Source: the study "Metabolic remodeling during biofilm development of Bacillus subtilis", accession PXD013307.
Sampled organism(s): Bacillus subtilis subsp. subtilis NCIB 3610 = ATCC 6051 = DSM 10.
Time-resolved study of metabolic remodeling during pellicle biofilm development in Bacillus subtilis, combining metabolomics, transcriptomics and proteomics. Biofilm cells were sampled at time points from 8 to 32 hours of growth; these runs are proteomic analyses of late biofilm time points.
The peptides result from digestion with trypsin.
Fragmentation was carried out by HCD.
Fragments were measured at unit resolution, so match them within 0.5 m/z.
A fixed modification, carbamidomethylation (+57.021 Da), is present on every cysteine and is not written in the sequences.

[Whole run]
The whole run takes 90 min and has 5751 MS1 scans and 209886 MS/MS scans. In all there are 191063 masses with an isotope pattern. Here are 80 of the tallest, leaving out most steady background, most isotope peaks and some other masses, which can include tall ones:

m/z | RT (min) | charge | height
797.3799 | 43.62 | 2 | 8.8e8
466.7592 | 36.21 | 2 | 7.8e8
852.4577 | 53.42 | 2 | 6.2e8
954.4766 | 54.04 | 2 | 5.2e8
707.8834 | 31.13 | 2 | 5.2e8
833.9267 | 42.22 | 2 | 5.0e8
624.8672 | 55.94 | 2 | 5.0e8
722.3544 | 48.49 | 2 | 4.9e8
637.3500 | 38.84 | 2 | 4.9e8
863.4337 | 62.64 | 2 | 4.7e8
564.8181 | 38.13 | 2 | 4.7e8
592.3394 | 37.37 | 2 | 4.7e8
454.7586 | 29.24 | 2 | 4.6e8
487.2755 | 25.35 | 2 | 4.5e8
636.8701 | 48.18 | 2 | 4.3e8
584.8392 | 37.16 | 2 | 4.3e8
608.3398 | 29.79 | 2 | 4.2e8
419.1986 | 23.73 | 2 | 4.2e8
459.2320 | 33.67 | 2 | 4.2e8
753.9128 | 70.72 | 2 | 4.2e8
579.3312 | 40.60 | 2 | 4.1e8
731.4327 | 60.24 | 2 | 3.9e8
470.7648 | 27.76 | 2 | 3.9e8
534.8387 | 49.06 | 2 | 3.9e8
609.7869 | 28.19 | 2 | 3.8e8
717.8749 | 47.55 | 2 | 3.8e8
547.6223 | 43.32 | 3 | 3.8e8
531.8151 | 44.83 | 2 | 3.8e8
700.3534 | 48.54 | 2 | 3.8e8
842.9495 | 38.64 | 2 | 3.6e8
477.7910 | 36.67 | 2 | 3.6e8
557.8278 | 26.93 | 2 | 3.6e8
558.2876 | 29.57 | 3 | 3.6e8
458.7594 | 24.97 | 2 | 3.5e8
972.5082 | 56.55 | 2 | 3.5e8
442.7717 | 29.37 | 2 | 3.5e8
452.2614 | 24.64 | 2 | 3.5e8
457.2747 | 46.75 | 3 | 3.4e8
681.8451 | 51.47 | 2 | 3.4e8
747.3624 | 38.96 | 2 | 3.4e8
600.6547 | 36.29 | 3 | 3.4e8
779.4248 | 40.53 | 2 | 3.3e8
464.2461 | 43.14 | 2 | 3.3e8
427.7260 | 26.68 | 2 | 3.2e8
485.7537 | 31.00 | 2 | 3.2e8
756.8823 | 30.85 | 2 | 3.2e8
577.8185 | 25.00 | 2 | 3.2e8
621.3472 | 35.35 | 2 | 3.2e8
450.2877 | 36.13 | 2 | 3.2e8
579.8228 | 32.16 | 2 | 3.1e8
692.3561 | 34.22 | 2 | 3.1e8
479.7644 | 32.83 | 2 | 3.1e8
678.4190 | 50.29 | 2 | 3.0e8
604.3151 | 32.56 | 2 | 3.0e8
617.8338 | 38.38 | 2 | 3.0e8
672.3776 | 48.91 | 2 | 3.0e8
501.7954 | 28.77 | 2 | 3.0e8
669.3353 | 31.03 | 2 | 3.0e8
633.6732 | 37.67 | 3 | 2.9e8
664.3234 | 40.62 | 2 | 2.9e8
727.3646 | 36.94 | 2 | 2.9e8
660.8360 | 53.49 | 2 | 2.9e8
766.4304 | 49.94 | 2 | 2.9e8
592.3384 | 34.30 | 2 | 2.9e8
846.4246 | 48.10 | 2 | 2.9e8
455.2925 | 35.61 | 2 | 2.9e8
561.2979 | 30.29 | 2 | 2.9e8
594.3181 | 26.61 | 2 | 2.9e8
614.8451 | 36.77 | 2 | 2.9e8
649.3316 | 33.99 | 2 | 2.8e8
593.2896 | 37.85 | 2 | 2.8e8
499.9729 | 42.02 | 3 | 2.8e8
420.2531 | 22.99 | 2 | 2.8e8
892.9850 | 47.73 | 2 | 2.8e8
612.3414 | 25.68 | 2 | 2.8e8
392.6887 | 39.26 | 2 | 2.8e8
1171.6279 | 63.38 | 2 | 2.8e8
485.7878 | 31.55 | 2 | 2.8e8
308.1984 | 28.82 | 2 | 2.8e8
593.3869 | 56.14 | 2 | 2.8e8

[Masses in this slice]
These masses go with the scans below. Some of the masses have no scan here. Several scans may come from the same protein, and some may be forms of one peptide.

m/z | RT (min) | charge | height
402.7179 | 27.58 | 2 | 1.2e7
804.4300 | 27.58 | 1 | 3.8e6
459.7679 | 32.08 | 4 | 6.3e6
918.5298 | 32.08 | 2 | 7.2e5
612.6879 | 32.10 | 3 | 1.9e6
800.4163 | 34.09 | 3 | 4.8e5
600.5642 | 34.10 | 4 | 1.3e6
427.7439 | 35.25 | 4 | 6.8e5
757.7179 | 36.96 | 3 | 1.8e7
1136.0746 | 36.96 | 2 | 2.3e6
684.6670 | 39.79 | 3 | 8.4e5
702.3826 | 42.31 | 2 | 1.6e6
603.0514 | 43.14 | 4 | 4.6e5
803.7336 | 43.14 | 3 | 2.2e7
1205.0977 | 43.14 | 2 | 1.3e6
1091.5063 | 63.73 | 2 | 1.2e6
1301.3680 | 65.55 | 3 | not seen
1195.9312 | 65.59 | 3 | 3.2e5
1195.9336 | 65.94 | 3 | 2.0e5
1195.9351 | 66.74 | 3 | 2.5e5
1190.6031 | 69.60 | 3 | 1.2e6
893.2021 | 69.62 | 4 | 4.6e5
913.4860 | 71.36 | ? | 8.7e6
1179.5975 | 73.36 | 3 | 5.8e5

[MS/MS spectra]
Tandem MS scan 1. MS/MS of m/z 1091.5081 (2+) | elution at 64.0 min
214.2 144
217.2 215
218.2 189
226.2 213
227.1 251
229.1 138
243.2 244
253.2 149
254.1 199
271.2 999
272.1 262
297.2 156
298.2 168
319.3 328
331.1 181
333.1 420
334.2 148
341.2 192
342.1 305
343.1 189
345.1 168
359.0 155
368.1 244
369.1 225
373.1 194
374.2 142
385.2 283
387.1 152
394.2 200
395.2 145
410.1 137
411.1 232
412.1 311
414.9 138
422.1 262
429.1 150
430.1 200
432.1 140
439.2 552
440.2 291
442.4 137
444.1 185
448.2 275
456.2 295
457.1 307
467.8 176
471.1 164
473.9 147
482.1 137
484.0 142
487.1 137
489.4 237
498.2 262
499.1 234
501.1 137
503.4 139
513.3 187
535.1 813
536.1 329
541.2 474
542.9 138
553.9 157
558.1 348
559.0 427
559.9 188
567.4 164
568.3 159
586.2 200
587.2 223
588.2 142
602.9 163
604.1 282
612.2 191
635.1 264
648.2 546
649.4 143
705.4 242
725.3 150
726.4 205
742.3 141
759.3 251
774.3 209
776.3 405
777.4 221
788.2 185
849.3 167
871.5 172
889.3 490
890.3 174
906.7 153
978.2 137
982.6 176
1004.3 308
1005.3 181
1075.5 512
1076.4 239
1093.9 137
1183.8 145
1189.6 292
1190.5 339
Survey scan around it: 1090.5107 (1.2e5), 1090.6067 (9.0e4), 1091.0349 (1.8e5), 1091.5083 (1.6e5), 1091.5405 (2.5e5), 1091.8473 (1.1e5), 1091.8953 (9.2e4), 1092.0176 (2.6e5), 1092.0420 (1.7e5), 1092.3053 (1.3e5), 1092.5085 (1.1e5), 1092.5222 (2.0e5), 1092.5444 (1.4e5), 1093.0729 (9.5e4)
Possible sequences: unknown

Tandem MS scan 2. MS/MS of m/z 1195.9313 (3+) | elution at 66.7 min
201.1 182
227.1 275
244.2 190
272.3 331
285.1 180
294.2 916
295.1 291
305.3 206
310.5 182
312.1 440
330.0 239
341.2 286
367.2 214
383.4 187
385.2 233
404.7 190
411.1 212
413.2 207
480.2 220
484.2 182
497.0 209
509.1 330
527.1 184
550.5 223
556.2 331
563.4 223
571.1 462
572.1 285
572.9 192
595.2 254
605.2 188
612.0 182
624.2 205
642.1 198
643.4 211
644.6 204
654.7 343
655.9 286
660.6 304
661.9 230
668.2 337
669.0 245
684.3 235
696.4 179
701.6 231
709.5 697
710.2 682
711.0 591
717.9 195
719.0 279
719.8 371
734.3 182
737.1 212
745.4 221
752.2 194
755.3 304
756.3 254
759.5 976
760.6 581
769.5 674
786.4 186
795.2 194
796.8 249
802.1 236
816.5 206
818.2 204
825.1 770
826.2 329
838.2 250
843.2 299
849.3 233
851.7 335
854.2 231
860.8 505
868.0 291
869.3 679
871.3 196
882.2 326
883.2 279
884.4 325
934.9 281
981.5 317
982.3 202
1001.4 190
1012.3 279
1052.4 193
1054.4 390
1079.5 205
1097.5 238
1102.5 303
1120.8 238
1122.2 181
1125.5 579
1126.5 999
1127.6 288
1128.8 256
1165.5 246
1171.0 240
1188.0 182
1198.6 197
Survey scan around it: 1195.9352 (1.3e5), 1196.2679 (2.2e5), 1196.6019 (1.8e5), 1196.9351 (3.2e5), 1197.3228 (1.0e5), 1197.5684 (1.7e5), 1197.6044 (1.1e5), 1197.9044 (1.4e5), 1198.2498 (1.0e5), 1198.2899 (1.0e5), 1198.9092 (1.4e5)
Possible sequences:
1. TGGNFNNHIGLPLTVLAMPENTEIAVLEMGM[+15.9949]SAK, likely, 70%
2. TGGNFNNHIGLPLTVLAMPENTEIAVLEM[+15.9949]GMSAK, unlikely, 25%
Assignments, taking the likeliest candidate: {"y3": 305.3, "b4-H2O": 312.1, "b4": 330.0, "y5": 509.1, "b11 2+": 563.4, "b12 2+": 612.0, "b13 2+": 668.2, "b14 2+": 719.0, "y7-NH3": 752.2, "y14 2+": 755.3, "y7": 769.5, "b16 2+": 825.1, "b17 2+": 860.8, "y8": 882.2, "y9": 981.5, "y9 iso1": 982.3, "b10": 1012.3, "y10": 1052.4, "b11": 1125.5, "y21 2+": 1126.5, "y11": 1165.5}

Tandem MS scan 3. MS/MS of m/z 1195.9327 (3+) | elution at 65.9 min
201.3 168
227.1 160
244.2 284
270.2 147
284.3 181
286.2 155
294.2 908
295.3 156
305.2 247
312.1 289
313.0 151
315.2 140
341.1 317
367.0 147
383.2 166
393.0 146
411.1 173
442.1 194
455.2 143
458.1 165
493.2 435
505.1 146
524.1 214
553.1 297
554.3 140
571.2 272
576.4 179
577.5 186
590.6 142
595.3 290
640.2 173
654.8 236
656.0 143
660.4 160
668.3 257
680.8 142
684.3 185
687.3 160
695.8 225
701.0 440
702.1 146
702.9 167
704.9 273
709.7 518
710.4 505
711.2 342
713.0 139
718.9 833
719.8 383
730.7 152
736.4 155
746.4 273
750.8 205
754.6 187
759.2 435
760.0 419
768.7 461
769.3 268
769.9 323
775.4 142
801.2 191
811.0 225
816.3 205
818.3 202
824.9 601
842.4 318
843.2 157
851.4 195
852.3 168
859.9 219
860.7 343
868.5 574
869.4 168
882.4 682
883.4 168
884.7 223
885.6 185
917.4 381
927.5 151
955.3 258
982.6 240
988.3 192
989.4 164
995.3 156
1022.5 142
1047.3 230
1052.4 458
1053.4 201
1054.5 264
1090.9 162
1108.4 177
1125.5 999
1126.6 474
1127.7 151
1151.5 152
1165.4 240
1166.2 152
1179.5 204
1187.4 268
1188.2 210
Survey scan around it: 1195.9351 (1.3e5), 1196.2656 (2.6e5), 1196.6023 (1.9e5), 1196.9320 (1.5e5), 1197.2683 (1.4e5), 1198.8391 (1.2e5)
Possible sequences:
1. TGGNFNNHIGLPLTVLAMPENTEIAVLEM[+15.9949]GMSAK, probable, 95%
2. TGGNFNNHIGLPLTVLAMPENTEIAVLEMGM[+15.9949]SAK, unlikely, 5%
Assignments, taking the likeliest candidate: {"y3": 305.2, "b4-H2O": 312.1, "y5": 493.2, "y6": 640.2, "b13 2+": 668.3, "b14 2+": 718.9, "b15 2+": 768.7, "y7": 769.3, "b16 2+": 824.9, "b8": 842.4, "b17 2+": 860.7, "y16 2+": 868.5, "y8": 882.4, "y8 iso1": 883.4, "b9": 955.3, "y10": 1052.4, "y10 iso1": 1053.4, "b11": 1125.5, "b11 iso1": 1126.6}

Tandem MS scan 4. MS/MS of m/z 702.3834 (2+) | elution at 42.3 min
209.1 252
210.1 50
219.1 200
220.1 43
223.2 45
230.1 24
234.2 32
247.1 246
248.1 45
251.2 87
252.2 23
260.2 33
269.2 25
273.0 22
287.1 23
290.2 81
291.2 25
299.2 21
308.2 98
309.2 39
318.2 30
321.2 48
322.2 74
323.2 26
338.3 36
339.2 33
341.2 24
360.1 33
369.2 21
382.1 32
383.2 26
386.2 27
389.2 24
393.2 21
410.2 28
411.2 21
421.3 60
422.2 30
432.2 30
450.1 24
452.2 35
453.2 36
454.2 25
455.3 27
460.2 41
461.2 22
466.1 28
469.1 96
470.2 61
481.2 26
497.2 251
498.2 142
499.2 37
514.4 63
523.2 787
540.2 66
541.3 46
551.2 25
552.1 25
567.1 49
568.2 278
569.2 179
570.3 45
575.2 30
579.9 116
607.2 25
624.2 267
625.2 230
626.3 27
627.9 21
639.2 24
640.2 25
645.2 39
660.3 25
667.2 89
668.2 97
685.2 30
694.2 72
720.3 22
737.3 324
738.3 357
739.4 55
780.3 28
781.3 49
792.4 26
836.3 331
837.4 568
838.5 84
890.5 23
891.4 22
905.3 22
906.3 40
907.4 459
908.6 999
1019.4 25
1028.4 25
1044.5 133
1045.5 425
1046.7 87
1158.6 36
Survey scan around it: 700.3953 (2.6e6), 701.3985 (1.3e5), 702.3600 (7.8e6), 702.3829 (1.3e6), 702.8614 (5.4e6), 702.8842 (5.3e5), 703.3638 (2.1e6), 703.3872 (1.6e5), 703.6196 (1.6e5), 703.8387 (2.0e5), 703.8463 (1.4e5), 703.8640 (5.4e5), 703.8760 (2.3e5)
Possible sequences:
1. DMIHAVLGTKYR, probable, 90%
Assignments: {"a2": 219.1, "b2": 247.1, "b3": 360.1, "y3": 466.1, "a4": 469.1, "b4": 497.2, "y9 2+": 523.2, "a5": 540.2, "y4": 567.1, "b5": 568.2, "y5": 624.2, "b6": 667.2, "y6-NH3": 720.3, "y6": 737.3, "b7": 780.3, "y7": 836.3, "b8": 837.4, "b8 iso1": 838.5, "y8": 907.4, "y9": 1044.5}

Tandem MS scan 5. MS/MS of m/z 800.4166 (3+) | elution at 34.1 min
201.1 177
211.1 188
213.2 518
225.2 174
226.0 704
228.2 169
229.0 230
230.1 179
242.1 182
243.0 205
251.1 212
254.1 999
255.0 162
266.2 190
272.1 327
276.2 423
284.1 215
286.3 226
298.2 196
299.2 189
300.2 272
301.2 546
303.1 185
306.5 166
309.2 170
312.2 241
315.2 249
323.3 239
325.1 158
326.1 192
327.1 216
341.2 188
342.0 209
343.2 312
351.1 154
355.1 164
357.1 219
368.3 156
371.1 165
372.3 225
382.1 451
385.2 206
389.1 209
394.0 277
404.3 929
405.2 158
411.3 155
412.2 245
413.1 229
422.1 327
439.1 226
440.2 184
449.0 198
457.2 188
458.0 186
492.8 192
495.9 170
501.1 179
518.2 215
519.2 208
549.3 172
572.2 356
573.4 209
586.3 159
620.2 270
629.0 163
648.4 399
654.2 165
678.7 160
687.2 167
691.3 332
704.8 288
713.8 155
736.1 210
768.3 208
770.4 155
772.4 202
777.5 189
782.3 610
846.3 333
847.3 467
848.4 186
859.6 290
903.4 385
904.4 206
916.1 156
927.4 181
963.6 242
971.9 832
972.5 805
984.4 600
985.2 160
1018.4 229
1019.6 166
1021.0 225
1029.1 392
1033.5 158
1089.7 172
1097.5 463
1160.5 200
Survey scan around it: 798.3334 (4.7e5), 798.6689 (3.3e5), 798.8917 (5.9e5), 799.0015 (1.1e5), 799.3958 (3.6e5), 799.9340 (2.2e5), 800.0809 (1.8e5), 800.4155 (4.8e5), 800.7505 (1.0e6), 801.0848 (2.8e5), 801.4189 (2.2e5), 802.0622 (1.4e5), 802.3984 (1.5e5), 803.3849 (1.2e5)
Possible sequences:
1. GTLANPQYEQTVIHGVATDTRK, confident, 99%
Assignments: {"b3-H2O": 254.1, "b3": 272.1, "y2": 303.1, "a4": 315.2, "b4-H2O": 325.1, "b4": 343.2, "y3": 404.3, "y3 iso1": 405.2, "b5": 457.2, "y5": 620.2, "y17 3+": 648.4, "y6": 691.3, "y13 2+": 713.8, "y8": 847.3, "y8 iso1": 848.4, "y15 2+": 859.6, "y17 2+": 971.9, "y9": 984.4, "y9 iso1": 985.2, "y18 2+": 1029.1, "y10": 1097.5}

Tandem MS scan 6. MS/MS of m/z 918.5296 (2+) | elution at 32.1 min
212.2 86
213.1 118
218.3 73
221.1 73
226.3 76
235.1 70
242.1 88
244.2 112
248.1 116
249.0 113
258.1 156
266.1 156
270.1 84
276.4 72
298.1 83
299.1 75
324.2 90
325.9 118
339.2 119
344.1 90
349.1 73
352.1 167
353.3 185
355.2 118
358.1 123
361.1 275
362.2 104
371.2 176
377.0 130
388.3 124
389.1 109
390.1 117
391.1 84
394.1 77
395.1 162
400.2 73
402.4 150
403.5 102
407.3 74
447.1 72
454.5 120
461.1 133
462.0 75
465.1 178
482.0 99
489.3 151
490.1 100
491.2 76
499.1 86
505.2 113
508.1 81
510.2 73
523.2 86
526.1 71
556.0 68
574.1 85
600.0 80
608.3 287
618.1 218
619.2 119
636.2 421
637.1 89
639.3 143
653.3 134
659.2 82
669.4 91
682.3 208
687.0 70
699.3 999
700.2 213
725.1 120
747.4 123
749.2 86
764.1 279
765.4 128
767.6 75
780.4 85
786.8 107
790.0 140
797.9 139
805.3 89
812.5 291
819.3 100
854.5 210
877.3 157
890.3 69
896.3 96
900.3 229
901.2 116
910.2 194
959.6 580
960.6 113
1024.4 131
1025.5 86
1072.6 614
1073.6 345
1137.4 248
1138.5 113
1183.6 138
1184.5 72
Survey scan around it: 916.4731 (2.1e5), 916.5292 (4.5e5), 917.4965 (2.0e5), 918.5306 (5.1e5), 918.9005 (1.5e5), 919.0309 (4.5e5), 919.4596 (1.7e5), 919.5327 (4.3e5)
Possible sequences:
1. KLEQHQLFIPLKGER, confident, 99%
Assignments: {"b2": 242.1, "y3-NH3": 344.1, "y3": 361.1, "b3": 371.2, "y4": 489.3, "a5": 608.3, "b5": 636.2, "b5 iso1": 637.1, "y11 2+": 669.4, "y6-NH3": 682.3, "y6": 699.3, "y6 iso1": 700.2, "b6-NH3": 747.4, "y13 2+": 797.9, "y7": 812.5, "y14 2+": 854.5, "y8": 959.6, "y8 iso1": 960.6, "b8": 1024.4, "b8 iso1": 1025.5, "y9": 1072.6, "y9 iso1": 1073.6}

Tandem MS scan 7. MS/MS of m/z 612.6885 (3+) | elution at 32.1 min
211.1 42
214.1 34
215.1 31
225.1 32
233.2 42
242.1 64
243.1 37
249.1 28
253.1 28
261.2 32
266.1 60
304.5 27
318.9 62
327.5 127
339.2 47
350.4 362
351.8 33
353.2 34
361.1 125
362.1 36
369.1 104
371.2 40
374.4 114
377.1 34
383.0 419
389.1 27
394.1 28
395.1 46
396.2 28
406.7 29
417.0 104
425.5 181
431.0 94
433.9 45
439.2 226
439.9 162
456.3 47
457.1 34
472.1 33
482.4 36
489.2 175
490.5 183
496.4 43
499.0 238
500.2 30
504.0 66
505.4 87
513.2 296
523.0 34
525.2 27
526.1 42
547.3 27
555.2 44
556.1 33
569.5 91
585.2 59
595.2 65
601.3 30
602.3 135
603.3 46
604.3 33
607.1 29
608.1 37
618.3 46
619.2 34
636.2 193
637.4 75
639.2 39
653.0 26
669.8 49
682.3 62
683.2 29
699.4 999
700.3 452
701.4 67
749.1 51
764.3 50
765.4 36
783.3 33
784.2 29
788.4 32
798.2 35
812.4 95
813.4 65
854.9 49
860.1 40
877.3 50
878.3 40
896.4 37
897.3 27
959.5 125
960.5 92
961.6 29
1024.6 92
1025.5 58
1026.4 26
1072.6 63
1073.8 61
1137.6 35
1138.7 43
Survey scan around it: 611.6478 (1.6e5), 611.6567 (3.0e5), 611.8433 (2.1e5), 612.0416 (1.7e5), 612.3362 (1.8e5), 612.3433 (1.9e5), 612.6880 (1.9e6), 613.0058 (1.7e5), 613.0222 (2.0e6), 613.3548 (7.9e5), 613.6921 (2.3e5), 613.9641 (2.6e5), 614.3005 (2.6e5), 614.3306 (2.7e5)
The same neutral mass as scan 6, in a different charge state and at about the same time. Recurring here: that scan's b5, b8, y3, y4, y6, y7, y8 and y9.
Possible sequences:
1. KLEQHQLFIPLKGER, confident, 99%
Assignments: {"a2": 214.1, "b2-NH3": 225.1, "b2": 242.1, "y6 2+": 350.4, "b3-H2O": 353.2, "y3": 361.1, "y3 iso1": 362.1, "b3": 371.2, "b6 2+": 383.0, "b7 2+": 439.2, "y4": 489.2, "b8 2+": 513.2, "b9 2+": 569.5, "y5": 602.3, "y5 iso1": 603.3, "b5": 636.2, "b5 iso1": 637.4, "y6": 699.4, "y6 iso1": 700.3, "b6": 764.3, "y7": 812.4, "y8": 959.5, "y8 iso1": 960.5, "b8": 1024.6, "b8 iso1": 1025.5, "y9": 1072.6, "b9": 1137.6}

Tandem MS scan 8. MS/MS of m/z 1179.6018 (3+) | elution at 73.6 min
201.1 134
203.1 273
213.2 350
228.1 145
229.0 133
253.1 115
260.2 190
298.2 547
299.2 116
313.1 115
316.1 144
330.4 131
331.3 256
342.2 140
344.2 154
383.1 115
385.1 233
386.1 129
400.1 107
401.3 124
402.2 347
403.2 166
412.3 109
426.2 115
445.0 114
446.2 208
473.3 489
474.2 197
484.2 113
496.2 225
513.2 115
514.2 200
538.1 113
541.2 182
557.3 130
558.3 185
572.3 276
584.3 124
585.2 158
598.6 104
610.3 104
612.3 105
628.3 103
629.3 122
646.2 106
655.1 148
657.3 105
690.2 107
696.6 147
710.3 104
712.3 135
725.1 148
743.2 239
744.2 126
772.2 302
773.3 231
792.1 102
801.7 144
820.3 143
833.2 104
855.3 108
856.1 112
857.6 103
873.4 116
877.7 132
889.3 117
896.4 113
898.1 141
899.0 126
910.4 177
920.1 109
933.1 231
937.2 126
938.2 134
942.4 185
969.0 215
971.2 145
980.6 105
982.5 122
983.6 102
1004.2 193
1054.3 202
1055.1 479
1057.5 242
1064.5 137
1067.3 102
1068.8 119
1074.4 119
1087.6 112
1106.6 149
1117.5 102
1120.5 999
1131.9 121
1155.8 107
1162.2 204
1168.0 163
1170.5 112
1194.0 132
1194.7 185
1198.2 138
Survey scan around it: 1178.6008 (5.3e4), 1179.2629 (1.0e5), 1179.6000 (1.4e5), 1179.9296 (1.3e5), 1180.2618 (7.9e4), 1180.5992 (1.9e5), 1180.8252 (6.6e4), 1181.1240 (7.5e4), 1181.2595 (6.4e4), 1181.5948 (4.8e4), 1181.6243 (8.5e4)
Possible sequences: unknown

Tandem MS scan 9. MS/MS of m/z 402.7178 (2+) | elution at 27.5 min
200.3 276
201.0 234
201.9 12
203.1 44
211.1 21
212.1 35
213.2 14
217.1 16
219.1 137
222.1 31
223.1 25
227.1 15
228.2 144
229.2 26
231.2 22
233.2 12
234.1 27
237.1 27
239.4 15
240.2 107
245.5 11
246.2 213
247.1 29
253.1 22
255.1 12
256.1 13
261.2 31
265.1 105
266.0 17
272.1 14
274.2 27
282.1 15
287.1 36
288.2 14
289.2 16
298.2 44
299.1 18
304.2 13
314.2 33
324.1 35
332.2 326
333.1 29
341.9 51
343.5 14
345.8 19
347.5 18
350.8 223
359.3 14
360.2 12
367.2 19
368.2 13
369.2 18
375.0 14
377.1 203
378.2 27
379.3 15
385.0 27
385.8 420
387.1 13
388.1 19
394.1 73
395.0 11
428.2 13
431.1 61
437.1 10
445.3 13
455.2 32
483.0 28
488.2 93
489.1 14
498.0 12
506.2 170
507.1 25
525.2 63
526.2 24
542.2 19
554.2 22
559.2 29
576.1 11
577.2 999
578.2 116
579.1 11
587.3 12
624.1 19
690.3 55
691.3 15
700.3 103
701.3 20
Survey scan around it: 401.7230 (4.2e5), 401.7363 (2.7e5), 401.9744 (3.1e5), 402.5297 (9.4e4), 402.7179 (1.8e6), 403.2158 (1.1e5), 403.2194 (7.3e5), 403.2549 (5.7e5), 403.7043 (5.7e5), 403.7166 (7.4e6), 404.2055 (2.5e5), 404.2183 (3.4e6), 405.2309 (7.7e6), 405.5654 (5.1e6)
Possible sequences:
1. NIAEMVK, probable, 95%
Assignments: {"b2-NH3": 211.1, "b2 or y2-H2O": 228.2, "y2": 246.2, "y3": 377.1, "y3 iso1": 378.2, "y4-H2O": 488.2, "y4-H2O iso1": 489.1, "y4": 506.2, "y4 iso1": 507.1, "y5": 577.2, "y5 iso1": 578.2, "y6": 690.3, "y6 iso1": 691.3}

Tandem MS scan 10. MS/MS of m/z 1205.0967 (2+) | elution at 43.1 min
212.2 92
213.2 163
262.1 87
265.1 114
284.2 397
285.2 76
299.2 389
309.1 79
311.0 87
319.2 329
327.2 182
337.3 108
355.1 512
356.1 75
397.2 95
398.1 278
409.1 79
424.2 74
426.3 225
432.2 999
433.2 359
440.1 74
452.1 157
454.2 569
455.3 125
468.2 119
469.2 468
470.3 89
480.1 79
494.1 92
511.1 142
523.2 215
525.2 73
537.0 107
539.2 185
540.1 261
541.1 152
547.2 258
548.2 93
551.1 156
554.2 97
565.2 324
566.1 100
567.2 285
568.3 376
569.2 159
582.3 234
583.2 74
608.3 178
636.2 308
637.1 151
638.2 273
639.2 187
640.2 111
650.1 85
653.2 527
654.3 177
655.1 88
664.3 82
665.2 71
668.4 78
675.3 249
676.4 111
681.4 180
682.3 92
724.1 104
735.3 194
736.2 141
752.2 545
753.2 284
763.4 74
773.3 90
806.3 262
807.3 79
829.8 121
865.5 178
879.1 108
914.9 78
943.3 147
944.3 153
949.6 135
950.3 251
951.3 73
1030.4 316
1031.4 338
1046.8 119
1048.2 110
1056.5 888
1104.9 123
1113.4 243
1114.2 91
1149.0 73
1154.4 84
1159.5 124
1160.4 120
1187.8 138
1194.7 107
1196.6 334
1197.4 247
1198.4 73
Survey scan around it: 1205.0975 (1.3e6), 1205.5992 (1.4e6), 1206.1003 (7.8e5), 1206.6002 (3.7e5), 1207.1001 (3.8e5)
Possible sequences:
1. LANPDAAVITNIGESHMQDLGSR, confident, 99%
Assignments: {"y2": 262.1, "b3": 299.2, "y3": 319.2, "y4": 432.2, "y4 iso1": 433.2, "b5-NH3": 494.1, "b5": 511.1, "y5": 547.2, "y5 iso1": 548.2, "a6": 554.2, "b6-NH3": 565.2, "b6-NH3 iso1": 566.1, "b6": 582.3, "b6 iso1": 583.2, "b7-NH3": 636.2, "b7-NH3 iso1": 637.1, "b7": 653.2, "b7 iso1": 654.3, "y6": 675.3, "y6 iso1": 676.4, "b8-NH3": 735.3, "b8": 752.2, "b8 iso1": 753.2, "y7": 806.3, "y7 iso1": 807.3, "b9": 865.5, "y8": 943.3, "y9": 1030.4, "y20 2+": 1056.5, "y22 2+": 1149.0, "y10": 1159.5}

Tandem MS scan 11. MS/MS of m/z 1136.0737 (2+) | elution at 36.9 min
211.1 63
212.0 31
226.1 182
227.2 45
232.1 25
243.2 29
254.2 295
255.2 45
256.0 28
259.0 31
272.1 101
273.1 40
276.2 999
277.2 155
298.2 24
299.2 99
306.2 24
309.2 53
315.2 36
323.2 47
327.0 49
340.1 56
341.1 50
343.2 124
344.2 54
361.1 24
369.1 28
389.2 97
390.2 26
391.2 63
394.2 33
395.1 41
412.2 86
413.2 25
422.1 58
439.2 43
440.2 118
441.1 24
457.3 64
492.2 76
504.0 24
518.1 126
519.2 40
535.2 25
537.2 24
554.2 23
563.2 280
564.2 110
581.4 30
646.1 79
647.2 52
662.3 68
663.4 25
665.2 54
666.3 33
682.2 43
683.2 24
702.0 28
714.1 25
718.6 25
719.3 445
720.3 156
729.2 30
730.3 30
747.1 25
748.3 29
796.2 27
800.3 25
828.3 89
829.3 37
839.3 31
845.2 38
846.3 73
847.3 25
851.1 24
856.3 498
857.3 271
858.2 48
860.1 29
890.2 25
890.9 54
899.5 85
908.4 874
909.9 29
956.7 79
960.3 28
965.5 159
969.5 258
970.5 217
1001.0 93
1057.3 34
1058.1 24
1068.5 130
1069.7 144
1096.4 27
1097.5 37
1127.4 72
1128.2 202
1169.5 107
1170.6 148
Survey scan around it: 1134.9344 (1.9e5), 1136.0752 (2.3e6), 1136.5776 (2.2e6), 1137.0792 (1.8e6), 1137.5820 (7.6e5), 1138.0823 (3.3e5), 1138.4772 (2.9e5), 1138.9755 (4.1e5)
Relative to scan 5, the neutral mass is about 128.10 Da lighter. Shared peaks include that scan's b3 and b4. Moved by the same mass: that scan's y3 to 276.2 (y2 here), y5 to 492.2 (y4 here), y6 to 563.2 (y5 here), y8 to 719.3 (y7 here), y9 to 856.3 (y8 here).
Possible sequences:
1. GTLANPQYEQTVIHGVATDTR, confident, 99%
Assignments: {"b3-H2O": 254.2, "y2-NH3": 259.0, "b3": 272.1, "y2": 276.2, "a4": 315.2, "b4": 343.2, "y3": 391.2, "b5-H2O": 439.2, "b5-NH3": 440.2, "b5-NH3 iso1": 441.1, "y4": 492.2, "b6-NH3": 537.2, "b6": 554.2, "y5": 563.2, "y5 iso1": 564.2, "y6": 662.3, "y6 iso1": 663.4, "b7-NH3": 665.2, "y7": 719.3, "y7 iso1": 720.3, "b8-NH3": 828.3, "b8-NH3 iso1": 829.3, "y8": 856.3, "y8 iso1": 857.3, "y16 2+": 908.4, "y9": 969.5, "y10": 1068.5, "y11": 1169.5}

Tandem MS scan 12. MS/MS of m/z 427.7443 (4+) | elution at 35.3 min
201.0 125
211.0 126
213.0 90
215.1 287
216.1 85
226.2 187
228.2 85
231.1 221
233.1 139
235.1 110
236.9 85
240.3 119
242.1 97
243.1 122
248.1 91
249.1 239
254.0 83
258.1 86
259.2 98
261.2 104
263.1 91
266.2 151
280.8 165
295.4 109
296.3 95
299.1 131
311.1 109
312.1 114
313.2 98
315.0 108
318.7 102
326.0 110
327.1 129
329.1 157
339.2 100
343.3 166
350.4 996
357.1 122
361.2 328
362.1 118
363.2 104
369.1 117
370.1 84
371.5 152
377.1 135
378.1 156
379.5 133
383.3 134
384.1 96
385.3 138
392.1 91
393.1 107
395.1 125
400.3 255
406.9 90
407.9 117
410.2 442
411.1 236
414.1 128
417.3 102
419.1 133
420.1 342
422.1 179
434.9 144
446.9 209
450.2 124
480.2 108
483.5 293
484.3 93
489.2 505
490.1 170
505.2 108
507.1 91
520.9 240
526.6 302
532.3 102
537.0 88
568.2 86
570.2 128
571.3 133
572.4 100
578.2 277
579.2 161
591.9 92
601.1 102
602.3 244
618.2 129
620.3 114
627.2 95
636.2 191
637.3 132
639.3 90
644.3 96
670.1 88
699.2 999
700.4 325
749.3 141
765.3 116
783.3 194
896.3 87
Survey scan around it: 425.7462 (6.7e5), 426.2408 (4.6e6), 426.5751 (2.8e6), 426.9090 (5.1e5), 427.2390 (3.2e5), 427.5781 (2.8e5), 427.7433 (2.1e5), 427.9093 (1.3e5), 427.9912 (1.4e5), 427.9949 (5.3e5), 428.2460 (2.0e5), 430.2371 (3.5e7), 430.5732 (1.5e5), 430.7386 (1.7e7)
Against scan 7, the neutral mass is about 128.10 Da lighter. The peaks in common include that scan's y3, y4, y5, y6 and y6 2+. Moved by the same mass, divided by the ion's charge: that scan's b3 to 243.1 (b2 here), b6 to 636.2 (b5 here), b9 2+ to 505.2 (b8 2+ here).
Possible sequences:
1. LEQHQLFIPLKGER, confident, 99%
Assignments: {"b2": 243.1, "y6 2+": 350.4, "y3": 361.2, "y8 2+ or a4": 480.2, "y4": 489.2, "y4 iso1": 490.1, "b8 2+": 505.2, "y9 2+": 537.0, "y5": 602.3, "b5": 636.2, "y6": 699.2, "y6 iso1": 700.4, "b6": 749.3}

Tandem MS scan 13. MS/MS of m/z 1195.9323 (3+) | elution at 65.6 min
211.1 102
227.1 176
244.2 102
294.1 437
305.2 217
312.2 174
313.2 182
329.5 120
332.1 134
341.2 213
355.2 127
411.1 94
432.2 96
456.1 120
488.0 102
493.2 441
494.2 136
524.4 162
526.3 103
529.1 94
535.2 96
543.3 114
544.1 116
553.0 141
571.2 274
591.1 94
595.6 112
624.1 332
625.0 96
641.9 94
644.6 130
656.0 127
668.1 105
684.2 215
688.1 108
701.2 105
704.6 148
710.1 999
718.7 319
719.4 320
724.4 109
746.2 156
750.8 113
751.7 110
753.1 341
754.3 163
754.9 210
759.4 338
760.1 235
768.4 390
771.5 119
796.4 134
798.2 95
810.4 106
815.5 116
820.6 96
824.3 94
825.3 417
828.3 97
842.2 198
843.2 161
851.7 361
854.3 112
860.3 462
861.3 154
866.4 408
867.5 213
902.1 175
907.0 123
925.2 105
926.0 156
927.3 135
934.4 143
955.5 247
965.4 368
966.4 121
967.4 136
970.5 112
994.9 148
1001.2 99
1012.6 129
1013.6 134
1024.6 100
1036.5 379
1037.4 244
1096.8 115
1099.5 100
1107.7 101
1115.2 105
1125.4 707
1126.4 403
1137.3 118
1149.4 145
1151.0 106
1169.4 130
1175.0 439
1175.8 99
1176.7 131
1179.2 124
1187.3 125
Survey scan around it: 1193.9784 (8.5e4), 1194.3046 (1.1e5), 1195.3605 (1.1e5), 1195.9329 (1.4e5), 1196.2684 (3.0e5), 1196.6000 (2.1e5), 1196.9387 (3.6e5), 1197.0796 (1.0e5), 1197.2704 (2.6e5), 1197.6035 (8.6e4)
The same precursor as scan 3 and at about the same time. A modification may sit on another residue here, which would move the fragments between the two sites. The peaks in common include scan 3's b8, b9, b11, b14 2+, b15 2+, y3 and y5.
Possible sequences:
1. TGGNFNNHIGLPLTVLAM[+15.9949]PENTEIAVLEMGMSAK, confident, 99%
Assignments: {"y3": 305.2, "y5": 493.2, "y5 iso1": 494.2, "b6": 591.1, "y6": 624.1, "y6 iso1": 625.0, "b14 2+": 719.4, "y7": 753.1, "y7 iso1": 754.3, "b15 2+": 768.4, "b8-H2O": 824.3, "b16 2+ or b8-NH3": 825.3, "b8": 842.2, "b17 2+ or y16 2+": 860.3, "y8": 866.4, "y8 iso1": 867.5, "b9": 955.5, "y9": 965.4, "y9 iso1": 966.4, "y10": 1036.5, "y10 iso1": 1037.4, "b11": 1125.4, "b11 iso1": 1126.4, "y11": 1149.4}

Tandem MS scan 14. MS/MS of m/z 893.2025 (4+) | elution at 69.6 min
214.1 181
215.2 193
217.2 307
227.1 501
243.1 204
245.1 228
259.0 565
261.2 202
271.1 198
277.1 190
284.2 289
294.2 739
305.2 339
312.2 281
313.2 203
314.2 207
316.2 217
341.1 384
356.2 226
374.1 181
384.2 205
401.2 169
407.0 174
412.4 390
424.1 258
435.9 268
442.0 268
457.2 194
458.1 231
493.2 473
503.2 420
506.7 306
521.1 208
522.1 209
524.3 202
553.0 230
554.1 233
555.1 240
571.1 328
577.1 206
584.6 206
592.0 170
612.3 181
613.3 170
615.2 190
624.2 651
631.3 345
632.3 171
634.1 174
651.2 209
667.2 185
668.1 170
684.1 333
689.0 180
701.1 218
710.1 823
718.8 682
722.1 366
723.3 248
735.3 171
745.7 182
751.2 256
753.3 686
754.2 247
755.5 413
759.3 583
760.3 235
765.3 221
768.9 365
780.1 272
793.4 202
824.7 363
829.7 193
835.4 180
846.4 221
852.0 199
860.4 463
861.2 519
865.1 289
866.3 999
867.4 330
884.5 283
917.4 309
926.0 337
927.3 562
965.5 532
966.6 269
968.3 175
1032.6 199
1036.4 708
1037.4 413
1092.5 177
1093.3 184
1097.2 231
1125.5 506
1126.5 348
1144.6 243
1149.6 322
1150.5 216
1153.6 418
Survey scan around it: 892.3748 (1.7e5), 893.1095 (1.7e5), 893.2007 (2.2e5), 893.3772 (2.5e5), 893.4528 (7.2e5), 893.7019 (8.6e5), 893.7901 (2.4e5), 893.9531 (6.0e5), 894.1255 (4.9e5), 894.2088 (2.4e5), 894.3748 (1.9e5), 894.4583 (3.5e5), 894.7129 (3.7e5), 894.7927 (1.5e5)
Compared with scan 13, the neutral mass is about 15.99 Da lighter. Shared peaks include scan 13's y3, y5, y6, y7, y8, y9, y10 and y11.
Possible sequences:
1. TGGNFNNHIGLPLTVLAMPENTEIAVLEMGMSAK, confident, 99%
Assignments: {"y3": 305.2, "y5": 493.2, "b10 2+": 506.7, "y6": 624.2, "b14 2+": 718.8, "y7-H2O": 735.3, "y7": 753.3, "y7 iso1": 754.2, "b17 2+ or y16 2+": 860.4, "y8": 866.3, "y8 iso1": 867.4, "y17 2+ or b18 2+": 926.0, "y9": 965.5, "y9 iso1": 966.6, "y10": 1036.4, "y10 iso1": 1037.4, "b11": 1125.5, "b11 iso1": 1126.5, "y11": 1149.6, "y11 iso1": 1150.5}

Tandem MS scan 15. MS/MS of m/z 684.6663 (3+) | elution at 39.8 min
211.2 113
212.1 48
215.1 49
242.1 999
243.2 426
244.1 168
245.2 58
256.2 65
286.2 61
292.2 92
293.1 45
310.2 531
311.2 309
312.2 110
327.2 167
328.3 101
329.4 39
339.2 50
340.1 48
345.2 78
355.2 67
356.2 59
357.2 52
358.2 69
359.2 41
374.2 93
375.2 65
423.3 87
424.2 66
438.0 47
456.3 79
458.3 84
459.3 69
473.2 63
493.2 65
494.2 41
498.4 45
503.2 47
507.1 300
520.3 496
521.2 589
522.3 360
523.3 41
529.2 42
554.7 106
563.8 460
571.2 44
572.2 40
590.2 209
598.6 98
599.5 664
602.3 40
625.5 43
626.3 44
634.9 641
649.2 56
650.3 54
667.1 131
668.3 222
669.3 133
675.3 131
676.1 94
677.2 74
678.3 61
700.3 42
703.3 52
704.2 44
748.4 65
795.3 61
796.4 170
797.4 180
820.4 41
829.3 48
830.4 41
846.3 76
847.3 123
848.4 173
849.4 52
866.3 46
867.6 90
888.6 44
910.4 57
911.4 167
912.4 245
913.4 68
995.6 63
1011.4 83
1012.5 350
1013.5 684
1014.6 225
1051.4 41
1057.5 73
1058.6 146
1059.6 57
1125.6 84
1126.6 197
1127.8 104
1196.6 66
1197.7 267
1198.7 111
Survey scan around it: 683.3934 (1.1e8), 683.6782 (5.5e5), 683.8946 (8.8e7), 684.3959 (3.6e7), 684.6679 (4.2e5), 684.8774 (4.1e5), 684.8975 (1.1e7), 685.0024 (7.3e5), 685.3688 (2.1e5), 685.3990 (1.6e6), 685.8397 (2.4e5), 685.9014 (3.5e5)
Possible sequences: none found

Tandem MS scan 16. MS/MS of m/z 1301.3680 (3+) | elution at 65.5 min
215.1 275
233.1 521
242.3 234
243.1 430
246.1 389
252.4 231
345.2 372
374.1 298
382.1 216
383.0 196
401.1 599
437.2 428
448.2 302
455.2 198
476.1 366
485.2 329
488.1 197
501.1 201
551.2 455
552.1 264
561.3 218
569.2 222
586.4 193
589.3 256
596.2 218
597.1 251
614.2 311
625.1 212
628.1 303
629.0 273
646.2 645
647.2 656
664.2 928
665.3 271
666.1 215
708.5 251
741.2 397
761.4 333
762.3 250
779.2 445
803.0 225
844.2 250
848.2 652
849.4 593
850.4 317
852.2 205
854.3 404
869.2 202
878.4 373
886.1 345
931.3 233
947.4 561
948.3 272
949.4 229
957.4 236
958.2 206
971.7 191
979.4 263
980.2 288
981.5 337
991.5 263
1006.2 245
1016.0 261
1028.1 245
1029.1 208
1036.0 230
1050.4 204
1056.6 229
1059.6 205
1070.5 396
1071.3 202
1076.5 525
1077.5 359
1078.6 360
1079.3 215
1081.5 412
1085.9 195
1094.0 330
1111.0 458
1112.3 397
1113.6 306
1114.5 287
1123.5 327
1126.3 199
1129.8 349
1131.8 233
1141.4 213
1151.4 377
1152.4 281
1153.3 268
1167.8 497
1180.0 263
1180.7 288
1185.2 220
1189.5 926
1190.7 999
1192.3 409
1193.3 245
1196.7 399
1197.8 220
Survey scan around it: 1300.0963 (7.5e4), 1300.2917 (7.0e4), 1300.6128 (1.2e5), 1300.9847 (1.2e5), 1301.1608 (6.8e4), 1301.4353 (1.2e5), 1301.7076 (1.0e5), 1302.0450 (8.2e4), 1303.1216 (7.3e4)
Possible sequences: not identified

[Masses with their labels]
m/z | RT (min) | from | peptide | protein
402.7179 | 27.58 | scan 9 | NIAEMVK | murF
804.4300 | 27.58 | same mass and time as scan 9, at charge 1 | NIAEMVK | murF
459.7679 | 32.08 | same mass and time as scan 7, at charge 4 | KLEQHQLFIPLKGER | murF
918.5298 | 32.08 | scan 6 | KLEQHQLFIPLKGER | murF
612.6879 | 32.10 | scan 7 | KLEQHQLFIPLKGER | murF
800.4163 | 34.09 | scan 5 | GTLANPQYEQTVIHGVATDTRK | murF
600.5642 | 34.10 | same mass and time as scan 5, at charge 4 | GTLANPQYEQTVIHGVATDTRK | murF
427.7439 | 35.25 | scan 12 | LEQHQLFIPLKGER | murF
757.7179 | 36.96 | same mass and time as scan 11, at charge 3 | GTLANPQYEQTVIHGVATDTR | murF
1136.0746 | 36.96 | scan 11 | GTLANPQYEQTVIHGVATDTR | murF
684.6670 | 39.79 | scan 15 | unknown | -
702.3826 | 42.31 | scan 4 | DMIHAVLGTKYR | a variant or close relative of murF
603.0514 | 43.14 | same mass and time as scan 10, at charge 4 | LANPDAAVITNIGESHMQDLGSR | murF
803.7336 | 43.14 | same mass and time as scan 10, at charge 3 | LANPDAAVITNIGESHMQDLGSR | murF
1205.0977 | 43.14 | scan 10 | LANPDAAVITNIGESHMQDLGSR | murF
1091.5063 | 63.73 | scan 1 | unknown | -
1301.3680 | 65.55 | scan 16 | unknown | -
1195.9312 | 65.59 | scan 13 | TGGNFNNHIGLPLTVLAM[+15.9949]PENTEIAVLEMGMSAK | murF
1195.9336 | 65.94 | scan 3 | TGGNFNNHIGLPLTVLAMPENTEIAVLEM[+15.9949]GMSAK (site uncertain) | murF
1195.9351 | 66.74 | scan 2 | TGGNFNNHIGLPLTVLAMPENTEIAVLEMGM[+15.9949]SAK (site uncertain) | murF
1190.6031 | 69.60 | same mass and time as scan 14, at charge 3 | TGGNFNNHIGLPLTVLAMPENTEIAVLEMGMSAK | murF
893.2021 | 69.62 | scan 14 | TGGNFNNHIGLPLTVLAMPENTEIAVLEMGMSAK | murF
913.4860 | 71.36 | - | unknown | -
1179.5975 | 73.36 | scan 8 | unknown | -

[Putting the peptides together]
- Scans 2, 3, 4, 5, 6, 7, 9, 10, 11, 12, 13 and 14: 8 peptides of UDP-N-acetylmuramoyl-tripeptide--D-alanyl-D-alanine ligase (murF, P96613) or of its close relatives.